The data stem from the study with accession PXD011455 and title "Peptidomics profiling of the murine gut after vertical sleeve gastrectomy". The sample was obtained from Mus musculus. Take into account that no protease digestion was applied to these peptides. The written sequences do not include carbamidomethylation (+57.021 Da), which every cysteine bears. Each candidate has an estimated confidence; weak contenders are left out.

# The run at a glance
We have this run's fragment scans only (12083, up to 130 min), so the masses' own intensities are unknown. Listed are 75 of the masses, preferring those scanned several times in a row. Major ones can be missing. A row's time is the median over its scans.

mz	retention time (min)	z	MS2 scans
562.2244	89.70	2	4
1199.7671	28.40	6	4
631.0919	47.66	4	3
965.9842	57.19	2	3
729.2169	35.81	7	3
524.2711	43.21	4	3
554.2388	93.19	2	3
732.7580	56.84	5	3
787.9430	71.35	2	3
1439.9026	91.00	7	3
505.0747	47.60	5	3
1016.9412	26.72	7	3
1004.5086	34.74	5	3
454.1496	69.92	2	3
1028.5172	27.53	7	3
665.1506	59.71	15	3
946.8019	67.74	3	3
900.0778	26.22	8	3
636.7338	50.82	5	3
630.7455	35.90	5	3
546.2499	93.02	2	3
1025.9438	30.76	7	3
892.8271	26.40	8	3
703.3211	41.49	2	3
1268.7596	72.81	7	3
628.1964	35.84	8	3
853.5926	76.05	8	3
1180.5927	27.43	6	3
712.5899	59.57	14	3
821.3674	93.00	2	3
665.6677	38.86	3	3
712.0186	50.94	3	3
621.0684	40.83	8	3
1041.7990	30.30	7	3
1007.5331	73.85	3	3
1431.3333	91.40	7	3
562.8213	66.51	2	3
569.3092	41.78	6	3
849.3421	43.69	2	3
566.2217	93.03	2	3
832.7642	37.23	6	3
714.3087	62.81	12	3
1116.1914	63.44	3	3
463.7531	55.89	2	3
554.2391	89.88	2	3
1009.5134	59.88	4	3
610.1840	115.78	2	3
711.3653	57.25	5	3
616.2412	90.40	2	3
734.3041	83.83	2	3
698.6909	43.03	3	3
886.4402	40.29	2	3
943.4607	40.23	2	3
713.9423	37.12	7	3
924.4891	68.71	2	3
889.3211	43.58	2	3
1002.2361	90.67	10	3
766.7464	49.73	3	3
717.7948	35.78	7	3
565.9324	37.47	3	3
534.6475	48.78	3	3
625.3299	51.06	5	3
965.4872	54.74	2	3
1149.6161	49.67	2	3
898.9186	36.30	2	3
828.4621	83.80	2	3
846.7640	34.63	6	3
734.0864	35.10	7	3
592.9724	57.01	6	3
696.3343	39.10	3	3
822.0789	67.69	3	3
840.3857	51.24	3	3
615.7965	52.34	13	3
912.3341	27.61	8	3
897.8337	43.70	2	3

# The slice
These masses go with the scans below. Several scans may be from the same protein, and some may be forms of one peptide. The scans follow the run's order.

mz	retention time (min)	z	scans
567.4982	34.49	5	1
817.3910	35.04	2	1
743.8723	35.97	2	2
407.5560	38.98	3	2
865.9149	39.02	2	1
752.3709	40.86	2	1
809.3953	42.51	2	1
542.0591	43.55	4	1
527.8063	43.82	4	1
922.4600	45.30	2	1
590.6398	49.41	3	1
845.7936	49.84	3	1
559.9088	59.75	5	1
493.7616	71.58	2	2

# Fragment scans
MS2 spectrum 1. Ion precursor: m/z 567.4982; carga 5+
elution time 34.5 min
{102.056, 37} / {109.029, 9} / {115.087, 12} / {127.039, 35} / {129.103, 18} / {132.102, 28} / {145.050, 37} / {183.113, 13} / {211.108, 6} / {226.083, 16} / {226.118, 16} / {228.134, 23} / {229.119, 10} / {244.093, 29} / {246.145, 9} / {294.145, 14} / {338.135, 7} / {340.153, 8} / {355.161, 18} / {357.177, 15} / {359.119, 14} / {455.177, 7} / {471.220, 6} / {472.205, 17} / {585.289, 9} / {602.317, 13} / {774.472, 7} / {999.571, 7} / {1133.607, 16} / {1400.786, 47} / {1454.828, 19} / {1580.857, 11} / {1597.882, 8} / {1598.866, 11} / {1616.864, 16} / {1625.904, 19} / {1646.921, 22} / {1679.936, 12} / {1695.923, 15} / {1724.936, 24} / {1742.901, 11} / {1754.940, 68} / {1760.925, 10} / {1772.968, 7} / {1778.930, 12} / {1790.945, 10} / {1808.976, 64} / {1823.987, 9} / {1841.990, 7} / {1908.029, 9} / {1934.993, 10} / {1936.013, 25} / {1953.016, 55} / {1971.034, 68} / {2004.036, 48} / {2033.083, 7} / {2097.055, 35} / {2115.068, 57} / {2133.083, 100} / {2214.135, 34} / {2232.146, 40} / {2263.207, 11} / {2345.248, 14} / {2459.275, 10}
Interpreted peaks:
102.06	imm(E)
211.11	b2-H2O
226.08	int GGE-H2O
228.13	y2-H2O
229.12	b2
244.09	int GGE
246.15	y2
357.18	y3-H2O
471.22	y5-H2O
472.21	y5-NH3
585.29	y6-NH3
602.32	y6
1823.99	y16-H2O
1841.99	y16
1953.02	y17-H2O
1971.03	y17
2214.14	b18-H2O
2232.15	b18
2345.25	b19
2459.28	b21
Best hit: LDIIFNFEKAYFILDEFLLGGEVQ
P(correct): 90%
Lower-ranked matches: none found
Protein: AP-1 complex subunit sigma-2 (Ap1s2, Q9DB50)

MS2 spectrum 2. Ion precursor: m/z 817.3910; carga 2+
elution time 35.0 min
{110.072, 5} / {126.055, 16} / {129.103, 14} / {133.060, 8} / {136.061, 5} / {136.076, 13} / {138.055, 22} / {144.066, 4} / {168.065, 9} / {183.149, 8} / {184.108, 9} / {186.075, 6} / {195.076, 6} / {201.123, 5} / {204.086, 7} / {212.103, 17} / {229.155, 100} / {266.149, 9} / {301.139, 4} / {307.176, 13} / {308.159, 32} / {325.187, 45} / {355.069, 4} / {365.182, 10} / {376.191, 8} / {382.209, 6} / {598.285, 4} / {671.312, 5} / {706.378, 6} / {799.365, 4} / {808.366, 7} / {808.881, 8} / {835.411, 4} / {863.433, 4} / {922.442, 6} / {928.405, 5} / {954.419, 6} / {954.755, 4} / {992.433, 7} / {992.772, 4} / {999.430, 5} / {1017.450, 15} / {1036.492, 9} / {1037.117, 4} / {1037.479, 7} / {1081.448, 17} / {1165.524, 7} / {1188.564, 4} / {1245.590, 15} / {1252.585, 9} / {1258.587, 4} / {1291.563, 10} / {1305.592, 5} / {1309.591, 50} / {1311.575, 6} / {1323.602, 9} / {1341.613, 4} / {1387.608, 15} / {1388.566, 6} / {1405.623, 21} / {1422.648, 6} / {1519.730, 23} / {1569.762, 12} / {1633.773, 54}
Interpreted peaks:
184.11	a2
195.08	b2-NH3
212.10	b2
229.16	y2
307.18	b3-H2O
308.16	b3-NH3
325.19	b3
365.18	b4-NH3
376.19	y3
382.21	b4
598.29	b6
706.38	y6
799.37	b8
808.88	parent-NH3 2+
835.41	y7
922.44	y8
928.41	b9
1036.49	y9
1165.52	y10
1245.59	y12-CH4SO
1252.59	y11
1258.59	b12
1291.56	y12-H2O
1309.59	y12
1387.61	b13-H2O
1405.62	b13
1519.73	y14
1633.77	parent
Best hit: NPIGSENSEKTTM[+15.9949]PL
P(correct): 99%
Lower-ranked matches: none found
Protein: Alpha-S1-casein (CSN1S1, P02662, Bos taurus), a common contaminant

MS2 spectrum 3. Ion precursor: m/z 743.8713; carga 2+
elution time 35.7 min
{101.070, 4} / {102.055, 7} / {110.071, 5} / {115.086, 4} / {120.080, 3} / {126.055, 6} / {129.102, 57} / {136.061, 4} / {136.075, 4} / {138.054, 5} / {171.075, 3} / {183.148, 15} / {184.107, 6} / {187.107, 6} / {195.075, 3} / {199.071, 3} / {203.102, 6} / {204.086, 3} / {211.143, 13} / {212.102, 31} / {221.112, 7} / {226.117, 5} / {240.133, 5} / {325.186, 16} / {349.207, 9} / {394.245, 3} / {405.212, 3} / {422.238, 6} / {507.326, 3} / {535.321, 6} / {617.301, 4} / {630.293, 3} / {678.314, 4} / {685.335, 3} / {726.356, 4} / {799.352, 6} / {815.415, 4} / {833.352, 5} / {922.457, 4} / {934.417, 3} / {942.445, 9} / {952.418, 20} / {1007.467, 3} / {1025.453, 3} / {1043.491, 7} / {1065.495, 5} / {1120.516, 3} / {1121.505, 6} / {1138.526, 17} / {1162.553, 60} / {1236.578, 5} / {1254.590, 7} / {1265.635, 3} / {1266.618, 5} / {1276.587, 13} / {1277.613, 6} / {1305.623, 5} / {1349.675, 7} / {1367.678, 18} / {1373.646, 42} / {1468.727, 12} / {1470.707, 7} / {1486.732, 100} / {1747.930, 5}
Interpreted peaks:
102.06	y1-H2O
183.15	a2
184.11	int PN-CO
203.10	y2-H2O
211.14	b2
212.10	int PN
221.11	y2
325.19	b3
349.21	y3
394.25	a4
405.21	b4-NH3
422.24	b4
507.33	a5
535.32	b5
630.29	y12-NH3 2+
922.46	b9
934.42	y9-H2O
952.42	y9
1065.50	y10
1120.52	b11-H2O
1121.51	b11-NH3
1138.53	b11
1162.55	y11
1266.62	b12
1276.59	y12
1349.68	b13-H2O
1367.68	b13
1373.65	y13
1486.73	parent
Best hit: IPNPIGSENSEKTT
P(correct): 99%
Lower-ranked matches: none found
Protein: Alpha-S1-casein (CSN1S1, P02662, Bos taurus), a common contaminant

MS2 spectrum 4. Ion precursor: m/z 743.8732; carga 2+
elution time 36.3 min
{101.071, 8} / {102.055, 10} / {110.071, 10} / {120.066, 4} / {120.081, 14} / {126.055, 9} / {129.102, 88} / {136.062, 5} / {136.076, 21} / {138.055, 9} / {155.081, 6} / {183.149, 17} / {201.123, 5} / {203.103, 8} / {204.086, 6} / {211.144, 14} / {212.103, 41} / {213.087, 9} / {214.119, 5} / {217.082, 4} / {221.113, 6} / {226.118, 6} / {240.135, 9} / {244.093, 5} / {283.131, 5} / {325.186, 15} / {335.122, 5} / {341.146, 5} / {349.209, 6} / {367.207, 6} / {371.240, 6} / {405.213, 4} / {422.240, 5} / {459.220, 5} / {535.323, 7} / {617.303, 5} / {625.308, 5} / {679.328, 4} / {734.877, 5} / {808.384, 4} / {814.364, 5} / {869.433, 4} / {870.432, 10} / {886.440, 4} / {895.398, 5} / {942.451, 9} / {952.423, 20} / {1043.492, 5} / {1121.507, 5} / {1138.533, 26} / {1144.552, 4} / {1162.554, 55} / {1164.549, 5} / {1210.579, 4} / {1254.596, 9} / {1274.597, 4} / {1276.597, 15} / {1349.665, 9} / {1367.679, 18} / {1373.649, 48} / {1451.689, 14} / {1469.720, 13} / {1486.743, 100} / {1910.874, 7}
The same precursor as scan 3. Shared peaks include scan 3's b11, b13, y2, y3, y9, y11, y12 and y13.
Interpreted peaks:
102.06	y1-H2O
120.07	y1
183.15	a2
203.10	y2-H2O
211.14	b2
221.11	y2
325.19	b3
349.21	y3
405.21	b4-NH3
422.24	b4
459.22	int NSEK
535.32	b5
625.31	b12-NH3 2+
679.33	y6
734.88	parent-H2O 2+
895.40	y8
952.42	y9
1121.51	b11-NH3
1138.53	b11
1144.55	y11-H2O
1162.55	y11
1276.60	y12
1349.67	b13-H2O
1367.68	b13
1373.65	y13
1486.74	parent
Best hit: IPNPIGSENSEKTT
P(correct): 99%
Lower-ranked matches: none found
Protein: Alpha-S1-casein (CSN1S1, P02662, Bos taurus), a common contaminant

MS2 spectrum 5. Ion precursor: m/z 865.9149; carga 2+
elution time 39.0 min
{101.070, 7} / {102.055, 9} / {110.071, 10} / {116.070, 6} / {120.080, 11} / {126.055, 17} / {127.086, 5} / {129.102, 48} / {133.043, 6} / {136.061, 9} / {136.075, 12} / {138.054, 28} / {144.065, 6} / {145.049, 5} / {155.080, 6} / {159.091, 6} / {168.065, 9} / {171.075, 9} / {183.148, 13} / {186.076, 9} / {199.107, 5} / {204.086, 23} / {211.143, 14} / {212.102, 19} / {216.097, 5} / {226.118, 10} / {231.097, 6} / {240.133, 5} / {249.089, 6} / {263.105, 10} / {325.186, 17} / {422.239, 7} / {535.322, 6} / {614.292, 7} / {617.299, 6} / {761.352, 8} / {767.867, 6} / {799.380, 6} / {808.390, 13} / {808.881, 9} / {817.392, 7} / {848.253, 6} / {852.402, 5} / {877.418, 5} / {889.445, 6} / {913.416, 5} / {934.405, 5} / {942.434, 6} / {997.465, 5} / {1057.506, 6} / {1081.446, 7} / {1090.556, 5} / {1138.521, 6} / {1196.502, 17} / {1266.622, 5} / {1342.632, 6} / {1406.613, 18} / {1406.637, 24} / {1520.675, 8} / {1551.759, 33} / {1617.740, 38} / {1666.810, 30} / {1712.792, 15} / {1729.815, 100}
Compared with scan 4, the neutral mass is about 244.08 Da heavier. Shared peaks include that scan's b2, b3, b4, b5 and b11. Moved by the same mass: scan 4's y9 to 1196.50 (y11 here), y11 to 1406.64 (y13 here), y12 to 1520.68 (y14 here), y13 to 1617.74 (y15 here).
Interpreted peaks:
102.06	imm(E)
116.07	y1
183.15	a2
199.11	y2-CH4SO
211.14	b2
263.11	y2
325.19	b3
422.24	b4
535.32	b5
799.38	b15-H2O 2+
808.39	b15 2+
1138.52	b11
1196.50	y11
1266.62	b12
1406.64	y13
1520.68	y14
1551.76	b15-CH4SO
1617.74	y15
Best hit: IPNPIGSENSEKTTM[+15.9949]P
P(correct): 99%
Lower-ranked matches: none found
Protein: Alpha-S1-casein (CSN1S1, P02662, Bos taurus), a common contaminant

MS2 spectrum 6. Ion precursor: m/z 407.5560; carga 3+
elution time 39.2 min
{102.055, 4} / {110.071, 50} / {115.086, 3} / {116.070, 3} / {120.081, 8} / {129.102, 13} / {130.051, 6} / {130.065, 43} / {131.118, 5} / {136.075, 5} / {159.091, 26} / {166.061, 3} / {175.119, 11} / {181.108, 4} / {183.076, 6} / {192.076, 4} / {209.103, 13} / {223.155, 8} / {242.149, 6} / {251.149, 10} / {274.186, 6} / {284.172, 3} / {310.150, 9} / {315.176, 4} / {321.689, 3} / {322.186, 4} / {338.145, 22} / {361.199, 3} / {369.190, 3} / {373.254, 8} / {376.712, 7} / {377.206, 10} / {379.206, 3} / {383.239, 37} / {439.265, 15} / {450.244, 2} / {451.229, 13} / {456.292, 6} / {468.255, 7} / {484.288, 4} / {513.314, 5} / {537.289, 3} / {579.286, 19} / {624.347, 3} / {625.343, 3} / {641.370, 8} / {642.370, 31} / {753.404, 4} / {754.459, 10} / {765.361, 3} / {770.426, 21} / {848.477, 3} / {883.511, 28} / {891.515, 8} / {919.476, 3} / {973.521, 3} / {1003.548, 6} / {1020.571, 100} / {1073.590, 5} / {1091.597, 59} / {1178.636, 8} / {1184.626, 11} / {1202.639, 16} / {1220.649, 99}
Interpreted peaks:
102.06	a1
120.08	imm(F)
175.12	y1
321.69	b5 2+
322.19	y2
376.71	b6-H2O 2+
377.21	b6-NH3 2+
451.23	y3
468.26	y7 2+
579.29	y4
625.34	b5-NH3
642.37	b5
753.40	b6-NH3
770.43	b6
848.48	y6
1073.59	y8-H2O
1091.60	y8
1220.65	parent
Best hit: ERSRLQEFR
P(correct): 98%
Lower-ranked matches: none found
Protein: Kinesin-like protein KIF7 (Kif7, B7ZNG0)

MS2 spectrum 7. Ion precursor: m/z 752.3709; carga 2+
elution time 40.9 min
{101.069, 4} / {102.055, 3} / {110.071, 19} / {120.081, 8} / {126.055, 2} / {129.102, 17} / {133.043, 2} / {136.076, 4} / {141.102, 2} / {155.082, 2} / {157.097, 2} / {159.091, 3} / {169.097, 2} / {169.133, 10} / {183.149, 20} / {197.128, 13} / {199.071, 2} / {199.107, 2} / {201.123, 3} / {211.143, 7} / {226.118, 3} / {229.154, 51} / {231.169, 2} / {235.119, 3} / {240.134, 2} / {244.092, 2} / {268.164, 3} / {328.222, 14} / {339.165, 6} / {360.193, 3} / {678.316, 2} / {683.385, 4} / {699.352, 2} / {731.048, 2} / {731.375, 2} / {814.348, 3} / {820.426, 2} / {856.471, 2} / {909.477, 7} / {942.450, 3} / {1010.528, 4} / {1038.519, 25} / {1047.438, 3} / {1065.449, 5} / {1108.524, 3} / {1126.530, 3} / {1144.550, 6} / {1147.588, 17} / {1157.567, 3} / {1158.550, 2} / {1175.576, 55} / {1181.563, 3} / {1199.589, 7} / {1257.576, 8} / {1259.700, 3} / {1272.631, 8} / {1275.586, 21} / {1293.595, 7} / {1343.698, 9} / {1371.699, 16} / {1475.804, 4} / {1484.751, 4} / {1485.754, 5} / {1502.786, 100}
Interpreted peaks:
102.06	imm(E)
183.15	a2
211.14	b2
229.15	y2
268.16	b3
360.19	y3
678.32	b13-NH3 2+
814.35	b8
942.45	b9
1126.53	b11-H2O
1144.55	b11
1257.58	b12-H2O
1275.59	b12
1293.60	y12
Best hit: PIGSENSEKTTMPL
P(correct): 90%
Lower-ranked matches: none found
Protein: Alpha-S1-casein (CSN1S1, P02662, Bos taurus), a common contaminant

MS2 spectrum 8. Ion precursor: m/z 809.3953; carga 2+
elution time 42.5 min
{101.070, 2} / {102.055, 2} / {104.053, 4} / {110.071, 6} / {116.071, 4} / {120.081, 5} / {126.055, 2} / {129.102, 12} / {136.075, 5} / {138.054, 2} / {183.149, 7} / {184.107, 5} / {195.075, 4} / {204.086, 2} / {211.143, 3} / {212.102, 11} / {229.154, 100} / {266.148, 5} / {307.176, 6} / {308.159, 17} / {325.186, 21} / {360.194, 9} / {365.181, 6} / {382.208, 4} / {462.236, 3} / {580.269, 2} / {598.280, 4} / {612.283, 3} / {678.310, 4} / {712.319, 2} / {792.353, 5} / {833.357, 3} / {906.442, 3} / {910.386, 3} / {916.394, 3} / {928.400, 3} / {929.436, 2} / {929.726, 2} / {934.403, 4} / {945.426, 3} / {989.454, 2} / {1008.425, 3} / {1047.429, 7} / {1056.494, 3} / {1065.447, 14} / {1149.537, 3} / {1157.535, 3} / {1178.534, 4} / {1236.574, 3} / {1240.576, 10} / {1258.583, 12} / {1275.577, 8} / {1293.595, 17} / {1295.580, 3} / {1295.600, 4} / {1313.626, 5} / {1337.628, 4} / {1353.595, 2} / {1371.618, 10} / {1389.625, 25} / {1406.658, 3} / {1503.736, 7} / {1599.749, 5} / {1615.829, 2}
Against scan 2, this peptide measures about 15.99 Da lighter. The peaks in common include that scan's b2, b3, b4, b6, b9, b12 and y2. Moved by the same mass: scan 2's b13 to 1389.63, y3 to 360.19, y10 to 1149.54, y11 to 1236.57, y12 to 1293.60.
Interpreted peaks:
102.06	imm(E)
104.05	imm(M)
184.11	a2
195.08	b2-NH3
211.14	y2-H2O
212.10	b2
229.15	y2
307.18	b3-H2O
308.16	b3-NH3
325.19	b3
360.19	y3
365.18	b4-NH3
382.21	b4
462.24	int KTTM
580.27	b6-H2O
598.28	b6
712.32	b7
910.39	b9-H2O
928.40	b9
1056.49	b10
1149.54	y10
1157.54	b11
1236.57	y11
1240.58	b12-H2O
1258.58	b12
1275.58	y12-H2O
1293.60	y12
1371.62	b13-H2O
1389.63	b13
1406.66	y13
1503.74	y14
Best hit: NPIGSENSEKTTMPL
P(correct): 99%
Lower-ranked matches: none found
Protein: Alpha-S1-casein (CSN1S1, P02662, Bos taurus), a common contaminant

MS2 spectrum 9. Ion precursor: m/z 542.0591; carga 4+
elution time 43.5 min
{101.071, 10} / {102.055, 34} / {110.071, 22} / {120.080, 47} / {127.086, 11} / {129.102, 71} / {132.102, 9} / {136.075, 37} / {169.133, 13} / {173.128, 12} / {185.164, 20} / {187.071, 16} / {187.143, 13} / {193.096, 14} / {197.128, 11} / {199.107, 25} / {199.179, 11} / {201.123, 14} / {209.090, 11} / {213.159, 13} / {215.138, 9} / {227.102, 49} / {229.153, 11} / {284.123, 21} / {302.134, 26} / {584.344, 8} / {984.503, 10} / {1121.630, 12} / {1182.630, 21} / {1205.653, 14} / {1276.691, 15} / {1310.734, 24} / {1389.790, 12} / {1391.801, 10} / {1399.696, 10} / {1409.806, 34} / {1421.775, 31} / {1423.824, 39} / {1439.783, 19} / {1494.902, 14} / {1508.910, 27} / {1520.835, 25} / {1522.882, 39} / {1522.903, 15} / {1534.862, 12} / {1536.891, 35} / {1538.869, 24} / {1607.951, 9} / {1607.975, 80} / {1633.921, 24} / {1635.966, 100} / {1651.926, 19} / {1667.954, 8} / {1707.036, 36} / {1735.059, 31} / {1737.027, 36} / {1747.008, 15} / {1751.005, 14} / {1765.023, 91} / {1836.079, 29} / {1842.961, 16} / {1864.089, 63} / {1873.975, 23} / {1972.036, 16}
Interpreted peaks:
102.06	imm(E)
169.13	a2
187.07	y2-H2O
197.13	b2
284.12	y3-H2O
302.13	y3
984.50	b9
1182.63	b11
1310.73	b12
1391.80	b13-H2O
1409.81	b13
1494.90	a14
1522.90	b14
1607.98	a15
1635.97	b15
1707.04	a16
1735.06	b16
1836.08	a17
1864.09	b17
Best hit: VPETGRKDTVVKVLIVEPEG
P(correct): 90%
Lower-ranked matches: none found
Protein: Murinoglobulin-1 (Mug1, P28665) (or a close relative)

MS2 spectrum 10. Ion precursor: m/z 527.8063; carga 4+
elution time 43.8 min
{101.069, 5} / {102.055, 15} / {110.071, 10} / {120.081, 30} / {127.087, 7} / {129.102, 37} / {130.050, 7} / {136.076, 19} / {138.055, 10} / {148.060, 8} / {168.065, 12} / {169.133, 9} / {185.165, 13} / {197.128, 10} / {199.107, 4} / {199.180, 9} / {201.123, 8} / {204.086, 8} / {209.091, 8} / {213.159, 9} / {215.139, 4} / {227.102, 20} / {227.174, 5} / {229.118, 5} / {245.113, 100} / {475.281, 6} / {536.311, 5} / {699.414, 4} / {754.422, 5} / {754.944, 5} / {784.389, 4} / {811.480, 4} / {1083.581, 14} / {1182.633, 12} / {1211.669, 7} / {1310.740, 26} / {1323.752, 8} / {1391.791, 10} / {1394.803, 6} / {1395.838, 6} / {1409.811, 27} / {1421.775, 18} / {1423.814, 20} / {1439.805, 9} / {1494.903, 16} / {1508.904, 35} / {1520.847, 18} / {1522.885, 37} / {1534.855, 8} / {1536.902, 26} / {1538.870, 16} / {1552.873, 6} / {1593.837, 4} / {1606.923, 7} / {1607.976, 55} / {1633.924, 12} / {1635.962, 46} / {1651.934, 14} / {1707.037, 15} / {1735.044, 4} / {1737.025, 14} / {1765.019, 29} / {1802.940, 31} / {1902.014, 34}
Compared with scan 9, this peptide measures about 57.01 Da lighter. The peaks in common include that scan's b2, b11, b12, b13, b14, b15 and b16.
Interpreted peaks:
102.06	imm(E)
130.05	y1-H2O
148.06	y1
169.13	a2
197.13	b2
227.10	y2-H2O
245.11	y2
1083.58	b10
1182.63	b11
1310.74	b12
1323.75	y12-NH3
1391.79	b13-H2O
1409.81	b13
1494.90	a14
1522.89	b14
1607.98	a15
1635.96	b15
1735.04	b16
1765.02	y16-H2O
Best hit: VPETGRKDTVVKVLIVEPE
P(correct): 99%
Lower-ranked matches: none found
Protein: Murinoglobulin-1 (Mug1, P28665) (or a close relative)

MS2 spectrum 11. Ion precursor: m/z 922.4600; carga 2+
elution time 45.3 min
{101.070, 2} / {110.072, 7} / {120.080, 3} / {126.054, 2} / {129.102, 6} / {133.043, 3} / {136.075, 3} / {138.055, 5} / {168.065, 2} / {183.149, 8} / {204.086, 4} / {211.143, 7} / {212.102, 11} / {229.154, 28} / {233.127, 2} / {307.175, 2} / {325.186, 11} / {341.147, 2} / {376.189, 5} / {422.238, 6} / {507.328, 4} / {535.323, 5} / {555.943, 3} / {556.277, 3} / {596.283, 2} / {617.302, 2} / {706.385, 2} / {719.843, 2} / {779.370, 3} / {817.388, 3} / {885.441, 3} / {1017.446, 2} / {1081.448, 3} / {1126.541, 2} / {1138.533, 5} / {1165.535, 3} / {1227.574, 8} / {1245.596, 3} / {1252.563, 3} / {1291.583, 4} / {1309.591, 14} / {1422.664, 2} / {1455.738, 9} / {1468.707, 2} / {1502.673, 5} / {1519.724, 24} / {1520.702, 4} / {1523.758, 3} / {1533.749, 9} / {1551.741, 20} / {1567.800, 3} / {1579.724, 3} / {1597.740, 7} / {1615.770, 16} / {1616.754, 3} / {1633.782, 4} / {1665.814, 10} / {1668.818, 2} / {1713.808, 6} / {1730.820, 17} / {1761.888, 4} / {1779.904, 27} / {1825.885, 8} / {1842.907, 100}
Compared with scan 5, this peptide measures about 113.09 Da heavier. Recurring here: scan 5's b2, b3, b4, b5 and b11. Shifted by that mass: scan 5's y1 to 229.15 (y2 here), y2 to 376.19 (y3 here), y11 to 1309.59 (y12 here), y13 to 1519.72 (y14 here), y15 to 1730.82 (y16 here).
Interpreted peaks:
183.15	a2
211.14	b2
229.15	y2
307.18	b3-H2O
325.19	b3
376.19	y3
422.24	b4
507.33	a5
535.32	b5
817.39	y15 2+
1138.53	b11
1165.54	y10
1245.60	y12-CH4SO
1252.56	y11
1291.58	y12-H2O
1309.59	y12
1422.66	y13
1519.72	y14
1597.74	b15-H2O
1615.77	b15
1616.75	y15-NH3
1713.81	y16-NH3
1730.82	y16
Best hit: IPNPIGSENSEKTTM[+15.9949]PL
P(correct): 99%
Lower-ranked matches: none found
Protein: Alpha-S1-casein (CSN1S1, P02662, Bos taurus), a common contaminant

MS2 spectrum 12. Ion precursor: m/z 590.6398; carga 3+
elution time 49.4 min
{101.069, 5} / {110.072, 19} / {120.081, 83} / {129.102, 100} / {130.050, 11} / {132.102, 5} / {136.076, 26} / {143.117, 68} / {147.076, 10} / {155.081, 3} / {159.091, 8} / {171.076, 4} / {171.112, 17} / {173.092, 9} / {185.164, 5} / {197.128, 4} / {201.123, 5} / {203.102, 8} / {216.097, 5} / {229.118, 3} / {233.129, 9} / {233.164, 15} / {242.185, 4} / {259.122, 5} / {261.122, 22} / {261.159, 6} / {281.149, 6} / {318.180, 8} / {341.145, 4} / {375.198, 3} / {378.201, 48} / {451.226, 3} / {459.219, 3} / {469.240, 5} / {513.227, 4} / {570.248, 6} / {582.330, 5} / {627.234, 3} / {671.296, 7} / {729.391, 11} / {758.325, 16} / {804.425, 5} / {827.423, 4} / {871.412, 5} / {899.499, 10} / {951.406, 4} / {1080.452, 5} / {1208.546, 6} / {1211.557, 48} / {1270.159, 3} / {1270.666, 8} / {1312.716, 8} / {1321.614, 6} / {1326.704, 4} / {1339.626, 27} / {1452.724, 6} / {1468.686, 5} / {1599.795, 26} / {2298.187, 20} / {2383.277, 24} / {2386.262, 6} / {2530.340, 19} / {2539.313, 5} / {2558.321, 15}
Interpreted peaks:
110.07	imm(H)
120.08	imm(F)
132.10	y1
143.12	a2
155.08	int PG
171.11	b2
201.12	int LS
229.12	int DL
233.16	int IF-CO
242.19	int IK
261.16	int IF
318.18	b3
341.15	int PGAD
513.23	y4
570.25	y5
671.30	y6
758.33	y7
871.41	y8
899.50	b9
1211.56	y12
1339.63	y13
1452.72	y14
1599.80	y15
Best hit: GIFIKPGADLSTGHDEL
P(correct): 99%
Lower-ranked matches: none found
Protein: Stromal cell-derived factor 2-like protein 1 (Sdf2l1, Q9ESP1)

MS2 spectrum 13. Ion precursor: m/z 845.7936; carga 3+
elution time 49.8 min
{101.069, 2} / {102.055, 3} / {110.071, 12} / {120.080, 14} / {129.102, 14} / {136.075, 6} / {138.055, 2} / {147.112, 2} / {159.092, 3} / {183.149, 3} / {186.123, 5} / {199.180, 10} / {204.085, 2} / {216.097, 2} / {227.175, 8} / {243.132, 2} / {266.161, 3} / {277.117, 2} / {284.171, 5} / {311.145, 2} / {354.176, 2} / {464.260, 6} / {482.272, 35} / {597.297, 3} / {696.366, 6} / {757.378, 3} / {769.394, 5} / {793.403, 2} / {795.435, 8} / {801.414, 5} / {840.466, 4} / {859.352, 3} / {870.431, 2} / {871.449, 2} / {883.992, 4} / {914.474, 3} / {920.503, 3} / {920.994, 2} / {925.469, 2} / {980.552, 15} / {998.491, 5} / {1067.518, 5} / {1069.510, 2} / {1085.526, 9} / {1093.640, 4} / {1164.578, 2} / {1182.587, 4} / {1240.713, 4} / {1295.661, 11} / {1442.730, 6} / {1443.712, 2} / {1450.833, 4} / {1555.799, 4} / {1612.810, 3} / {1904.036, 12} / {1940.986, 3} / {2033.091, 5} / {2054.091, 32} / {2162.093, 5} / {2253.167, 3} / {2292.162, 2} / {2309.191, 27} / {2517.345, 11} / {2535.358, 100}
Interpreted peaks:
101.07	imm(Q)
102.06	imm(E)
110.07	imm(H)
120.08	imm(F)
129.10	y1-H2O
147.11	y1
186.12	int GK
199.18	a2
216.10	int QS
227.18	b2
266.16	y2-H2O
277.12	int FE
284.17	y2
464.26	y4-H2O
482.27	y4
597.30	y5
696.37	y6
769.39	b6
795.44	y7
870.43	b7
883.99	y16 2+
920.50	b16 2+
980.55	y9
998.49	b8
1067.52	b9-H2O
1085.53	b9
1093.64	y10
1164.58	b10-H2O
1182.59	b10
1240.71	y11
1295.66	b11
1442.73	b12
1450.83	y13
1555.80	b13
1904.04	y17
2033.09	y18
2054.09	b18
2292.16	y20-NH3
2309.19	y20
2535.36	parent
Best hit: IIFEEHTQSPIFLGKVVDPTHK
P(correct): 99%
Lower-ranked matches: none found
Protein: Alpha-1-antitrypsin 1-1 (Serpina1a, P07758)

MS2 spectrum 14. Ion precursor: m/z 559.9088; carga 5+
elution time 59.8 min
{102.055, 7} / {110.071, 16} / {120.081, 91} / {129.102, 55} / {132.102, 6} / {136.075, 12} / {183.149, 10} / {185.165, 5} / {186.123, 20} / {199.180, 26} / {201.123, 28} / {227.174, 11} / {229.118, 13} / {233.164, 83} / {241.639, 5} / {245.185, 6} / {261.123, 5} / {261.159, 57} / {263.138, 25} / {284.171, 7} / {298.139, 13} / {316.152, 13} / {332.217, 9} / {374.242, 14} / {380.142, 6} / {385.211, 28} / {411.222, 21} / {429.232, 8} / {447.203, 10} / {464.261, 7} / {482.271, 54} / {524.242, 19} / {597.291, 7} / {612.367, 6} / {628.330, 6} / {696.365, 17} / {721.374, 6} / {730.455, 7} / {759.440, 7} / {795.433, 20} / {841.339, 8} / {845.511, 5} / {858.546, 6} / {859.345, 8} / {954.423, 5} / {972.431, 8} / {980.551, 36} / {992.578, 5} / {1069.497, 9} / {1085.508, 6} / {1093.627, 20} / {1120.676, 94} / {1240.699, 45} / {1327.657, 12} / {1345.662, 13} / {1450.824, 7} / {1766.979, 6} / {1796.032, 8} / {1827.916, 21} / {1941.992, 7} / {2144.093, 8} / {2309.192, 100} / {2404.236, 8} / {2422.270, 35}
Relative to scan 13, this peptide measures about 260.15 Da heavier. Recurring here: that scan's y5, y6, y7, y9, y10, y11, y13 and y20. Moved by the same mass: that scan's b9 to 1345.66 (b11 here).
Interpreted peaks:
102.06	imm(E)
110.07	imm(H)
120.08	imm(F)
129.10	y1-H2O
186.12	int GK
199.18	int II-CO
227.17	int II
233.16	a2
241.64	y4 2+
261.16	b2
284.17	y2
374.24	b3
411.22	int VVDP
464.26	y4-H2O
482.27	y4
597.29	y5
696.37	y6
721.37	y19 3+
795.43	y7
980.55	y9
1093.63	y10
1240.70	y11
1327.66	b11-H2O
1345.66	b11
1450.82	y13
1766.98	y16
2144.09	y19-H2O
2309.19	y20
2404.24	y21-H2O
2422.27	y21
Best hit: LFIIFEEHTQSPIFLGKVVDPTHK
P(correct): 99%
Lower-ranked matches: none found
Protein: Alpha-1-antitrypsin 1-1 (Serpina1a, P07758)

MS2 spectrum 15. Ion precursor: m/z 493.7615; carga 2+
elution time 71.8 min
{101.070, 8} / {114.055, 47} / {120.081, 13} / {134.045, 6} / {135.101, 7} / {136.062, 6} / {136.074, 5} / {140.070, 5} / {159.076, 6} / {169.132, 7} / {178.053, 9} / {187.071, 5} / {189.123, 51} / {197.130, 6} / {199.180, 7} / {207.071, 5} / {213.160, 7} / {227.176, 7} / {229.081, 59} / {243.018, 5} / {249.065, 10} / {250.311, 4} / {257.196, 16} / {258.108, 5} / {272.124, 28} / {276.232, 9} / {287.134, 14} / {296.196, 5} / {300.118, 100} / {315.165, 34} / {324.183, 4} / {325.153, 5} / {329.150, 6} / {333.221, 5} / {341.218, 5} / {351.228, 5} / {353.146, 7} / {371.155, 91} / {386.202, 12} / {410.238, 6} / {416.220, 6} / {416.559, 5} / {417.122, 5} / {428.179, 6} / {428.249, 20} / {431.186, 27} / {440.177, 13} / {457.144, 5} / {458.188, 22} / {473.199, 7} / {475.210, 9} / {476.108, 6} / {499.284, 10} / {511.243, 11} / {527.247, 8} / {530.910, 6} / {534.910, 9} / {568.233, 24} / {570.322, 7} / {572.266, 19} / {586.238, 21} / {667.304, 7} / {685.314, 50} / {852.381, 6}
Interpreted peaks:
101.07	imm(Q)
114.06	b1
159.08	int AS
187.07	int DA
189.12	y2
199.18	int LL-CO
213.16	int VL
227.18	int LL
229.08	b2
258.11	int DAA
272.12	a3
287.13	int ASQ
300.12	b3
315.17	int SQV
341.22	int QVL
353.15	b4-H2O
371.16	b4
386.20	int ASQV
428.25	int SQVL
440.18	b5-H2O
458.19	b5
568.23	b6-H2O
667.30	b7-H2O
685.31	b7
Best hit: [+42.0106]-ADAASQVLLG
P(correct): 99%
Lower-ranked matches: none found
Protein: Mitochondrial carrier homolog 2 (Mtch2, Q791V5)

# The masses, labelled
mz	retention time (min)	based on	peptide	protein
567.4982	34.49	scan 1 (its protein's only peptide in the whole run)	LDIIFNFEKAYFILDEFLLGGEVQ	Ap1s2 (rests on one peptide)
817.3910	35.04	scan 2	NPIGSENSEKTTM[+15.9949]PL	CSN1S1 of Bos taurus, a contaminant
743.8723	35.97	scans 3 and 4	IPNPIGSENSEKTT	CSN1S1 of Bos taurus, a contaminant
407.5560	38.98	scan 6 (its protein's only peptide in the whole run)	ERSRLQEFR	Kif7 (rests on one peptide)
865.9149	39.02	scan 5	IPNPIGSENSEKTTM[+15.9949]P	CSN1S1 of Bos taurus, a contaminant
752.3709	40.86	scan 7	PIGSENSEKTTMPL	CSN1S1 of Bos taurus, a contaminant
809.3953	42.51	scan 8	NPIGSENSEKTTMPL	CSN1S1 of Bos taurus, a contaminant
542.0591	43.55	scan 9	VPETGRKDTVVKVLIVEPEG	Mug1 (or a close relative)
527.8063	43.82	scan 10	VPETGRKDTVVKVLIVEPE	Mug1 (or a close relative)
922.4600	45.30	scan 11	IPNPIGSENSEKTTM[+15.9949]PL	CSN1S1 of Bos taurus, a contaminant
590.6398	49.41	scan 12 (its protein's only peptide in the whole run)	GIFIKPGADLSTGHDEL	Sdf2l1 (rests on one peptide)
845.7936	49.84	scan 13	IIFEEHTQSPIFLGKVVDPTHK	Serpina1a
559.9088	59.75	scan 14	LFIIFEEHTQSPIFLGKVVDPTHK	Serpina1a
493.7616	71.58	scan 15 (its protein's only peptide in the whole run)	[+42.0106]-ADAASQVLLG	Mtch2 (rests on one peptide)

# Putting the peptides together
- Scans 2, 3, 4, 5, 7, 8 and 11: 5 peptides of Alpha-S1-casein (CSN1S1, P02662, Bos taurus), a common contaminant. These scans cover residues 197-213 of its 214 residues.
- Scans 9 and 10: 2 peptides of Murinoglobulin-1 (Mug1, P28665). These scans cover residues 892-911 of its 1476 residues. Each could also come from a close relative.
- Scans 13 and 14: 2 peptides of Alpha-1-antitrypsin 1-1 (Serpina1a, P07758). These scans cover residues 390-413 of its 413 residues.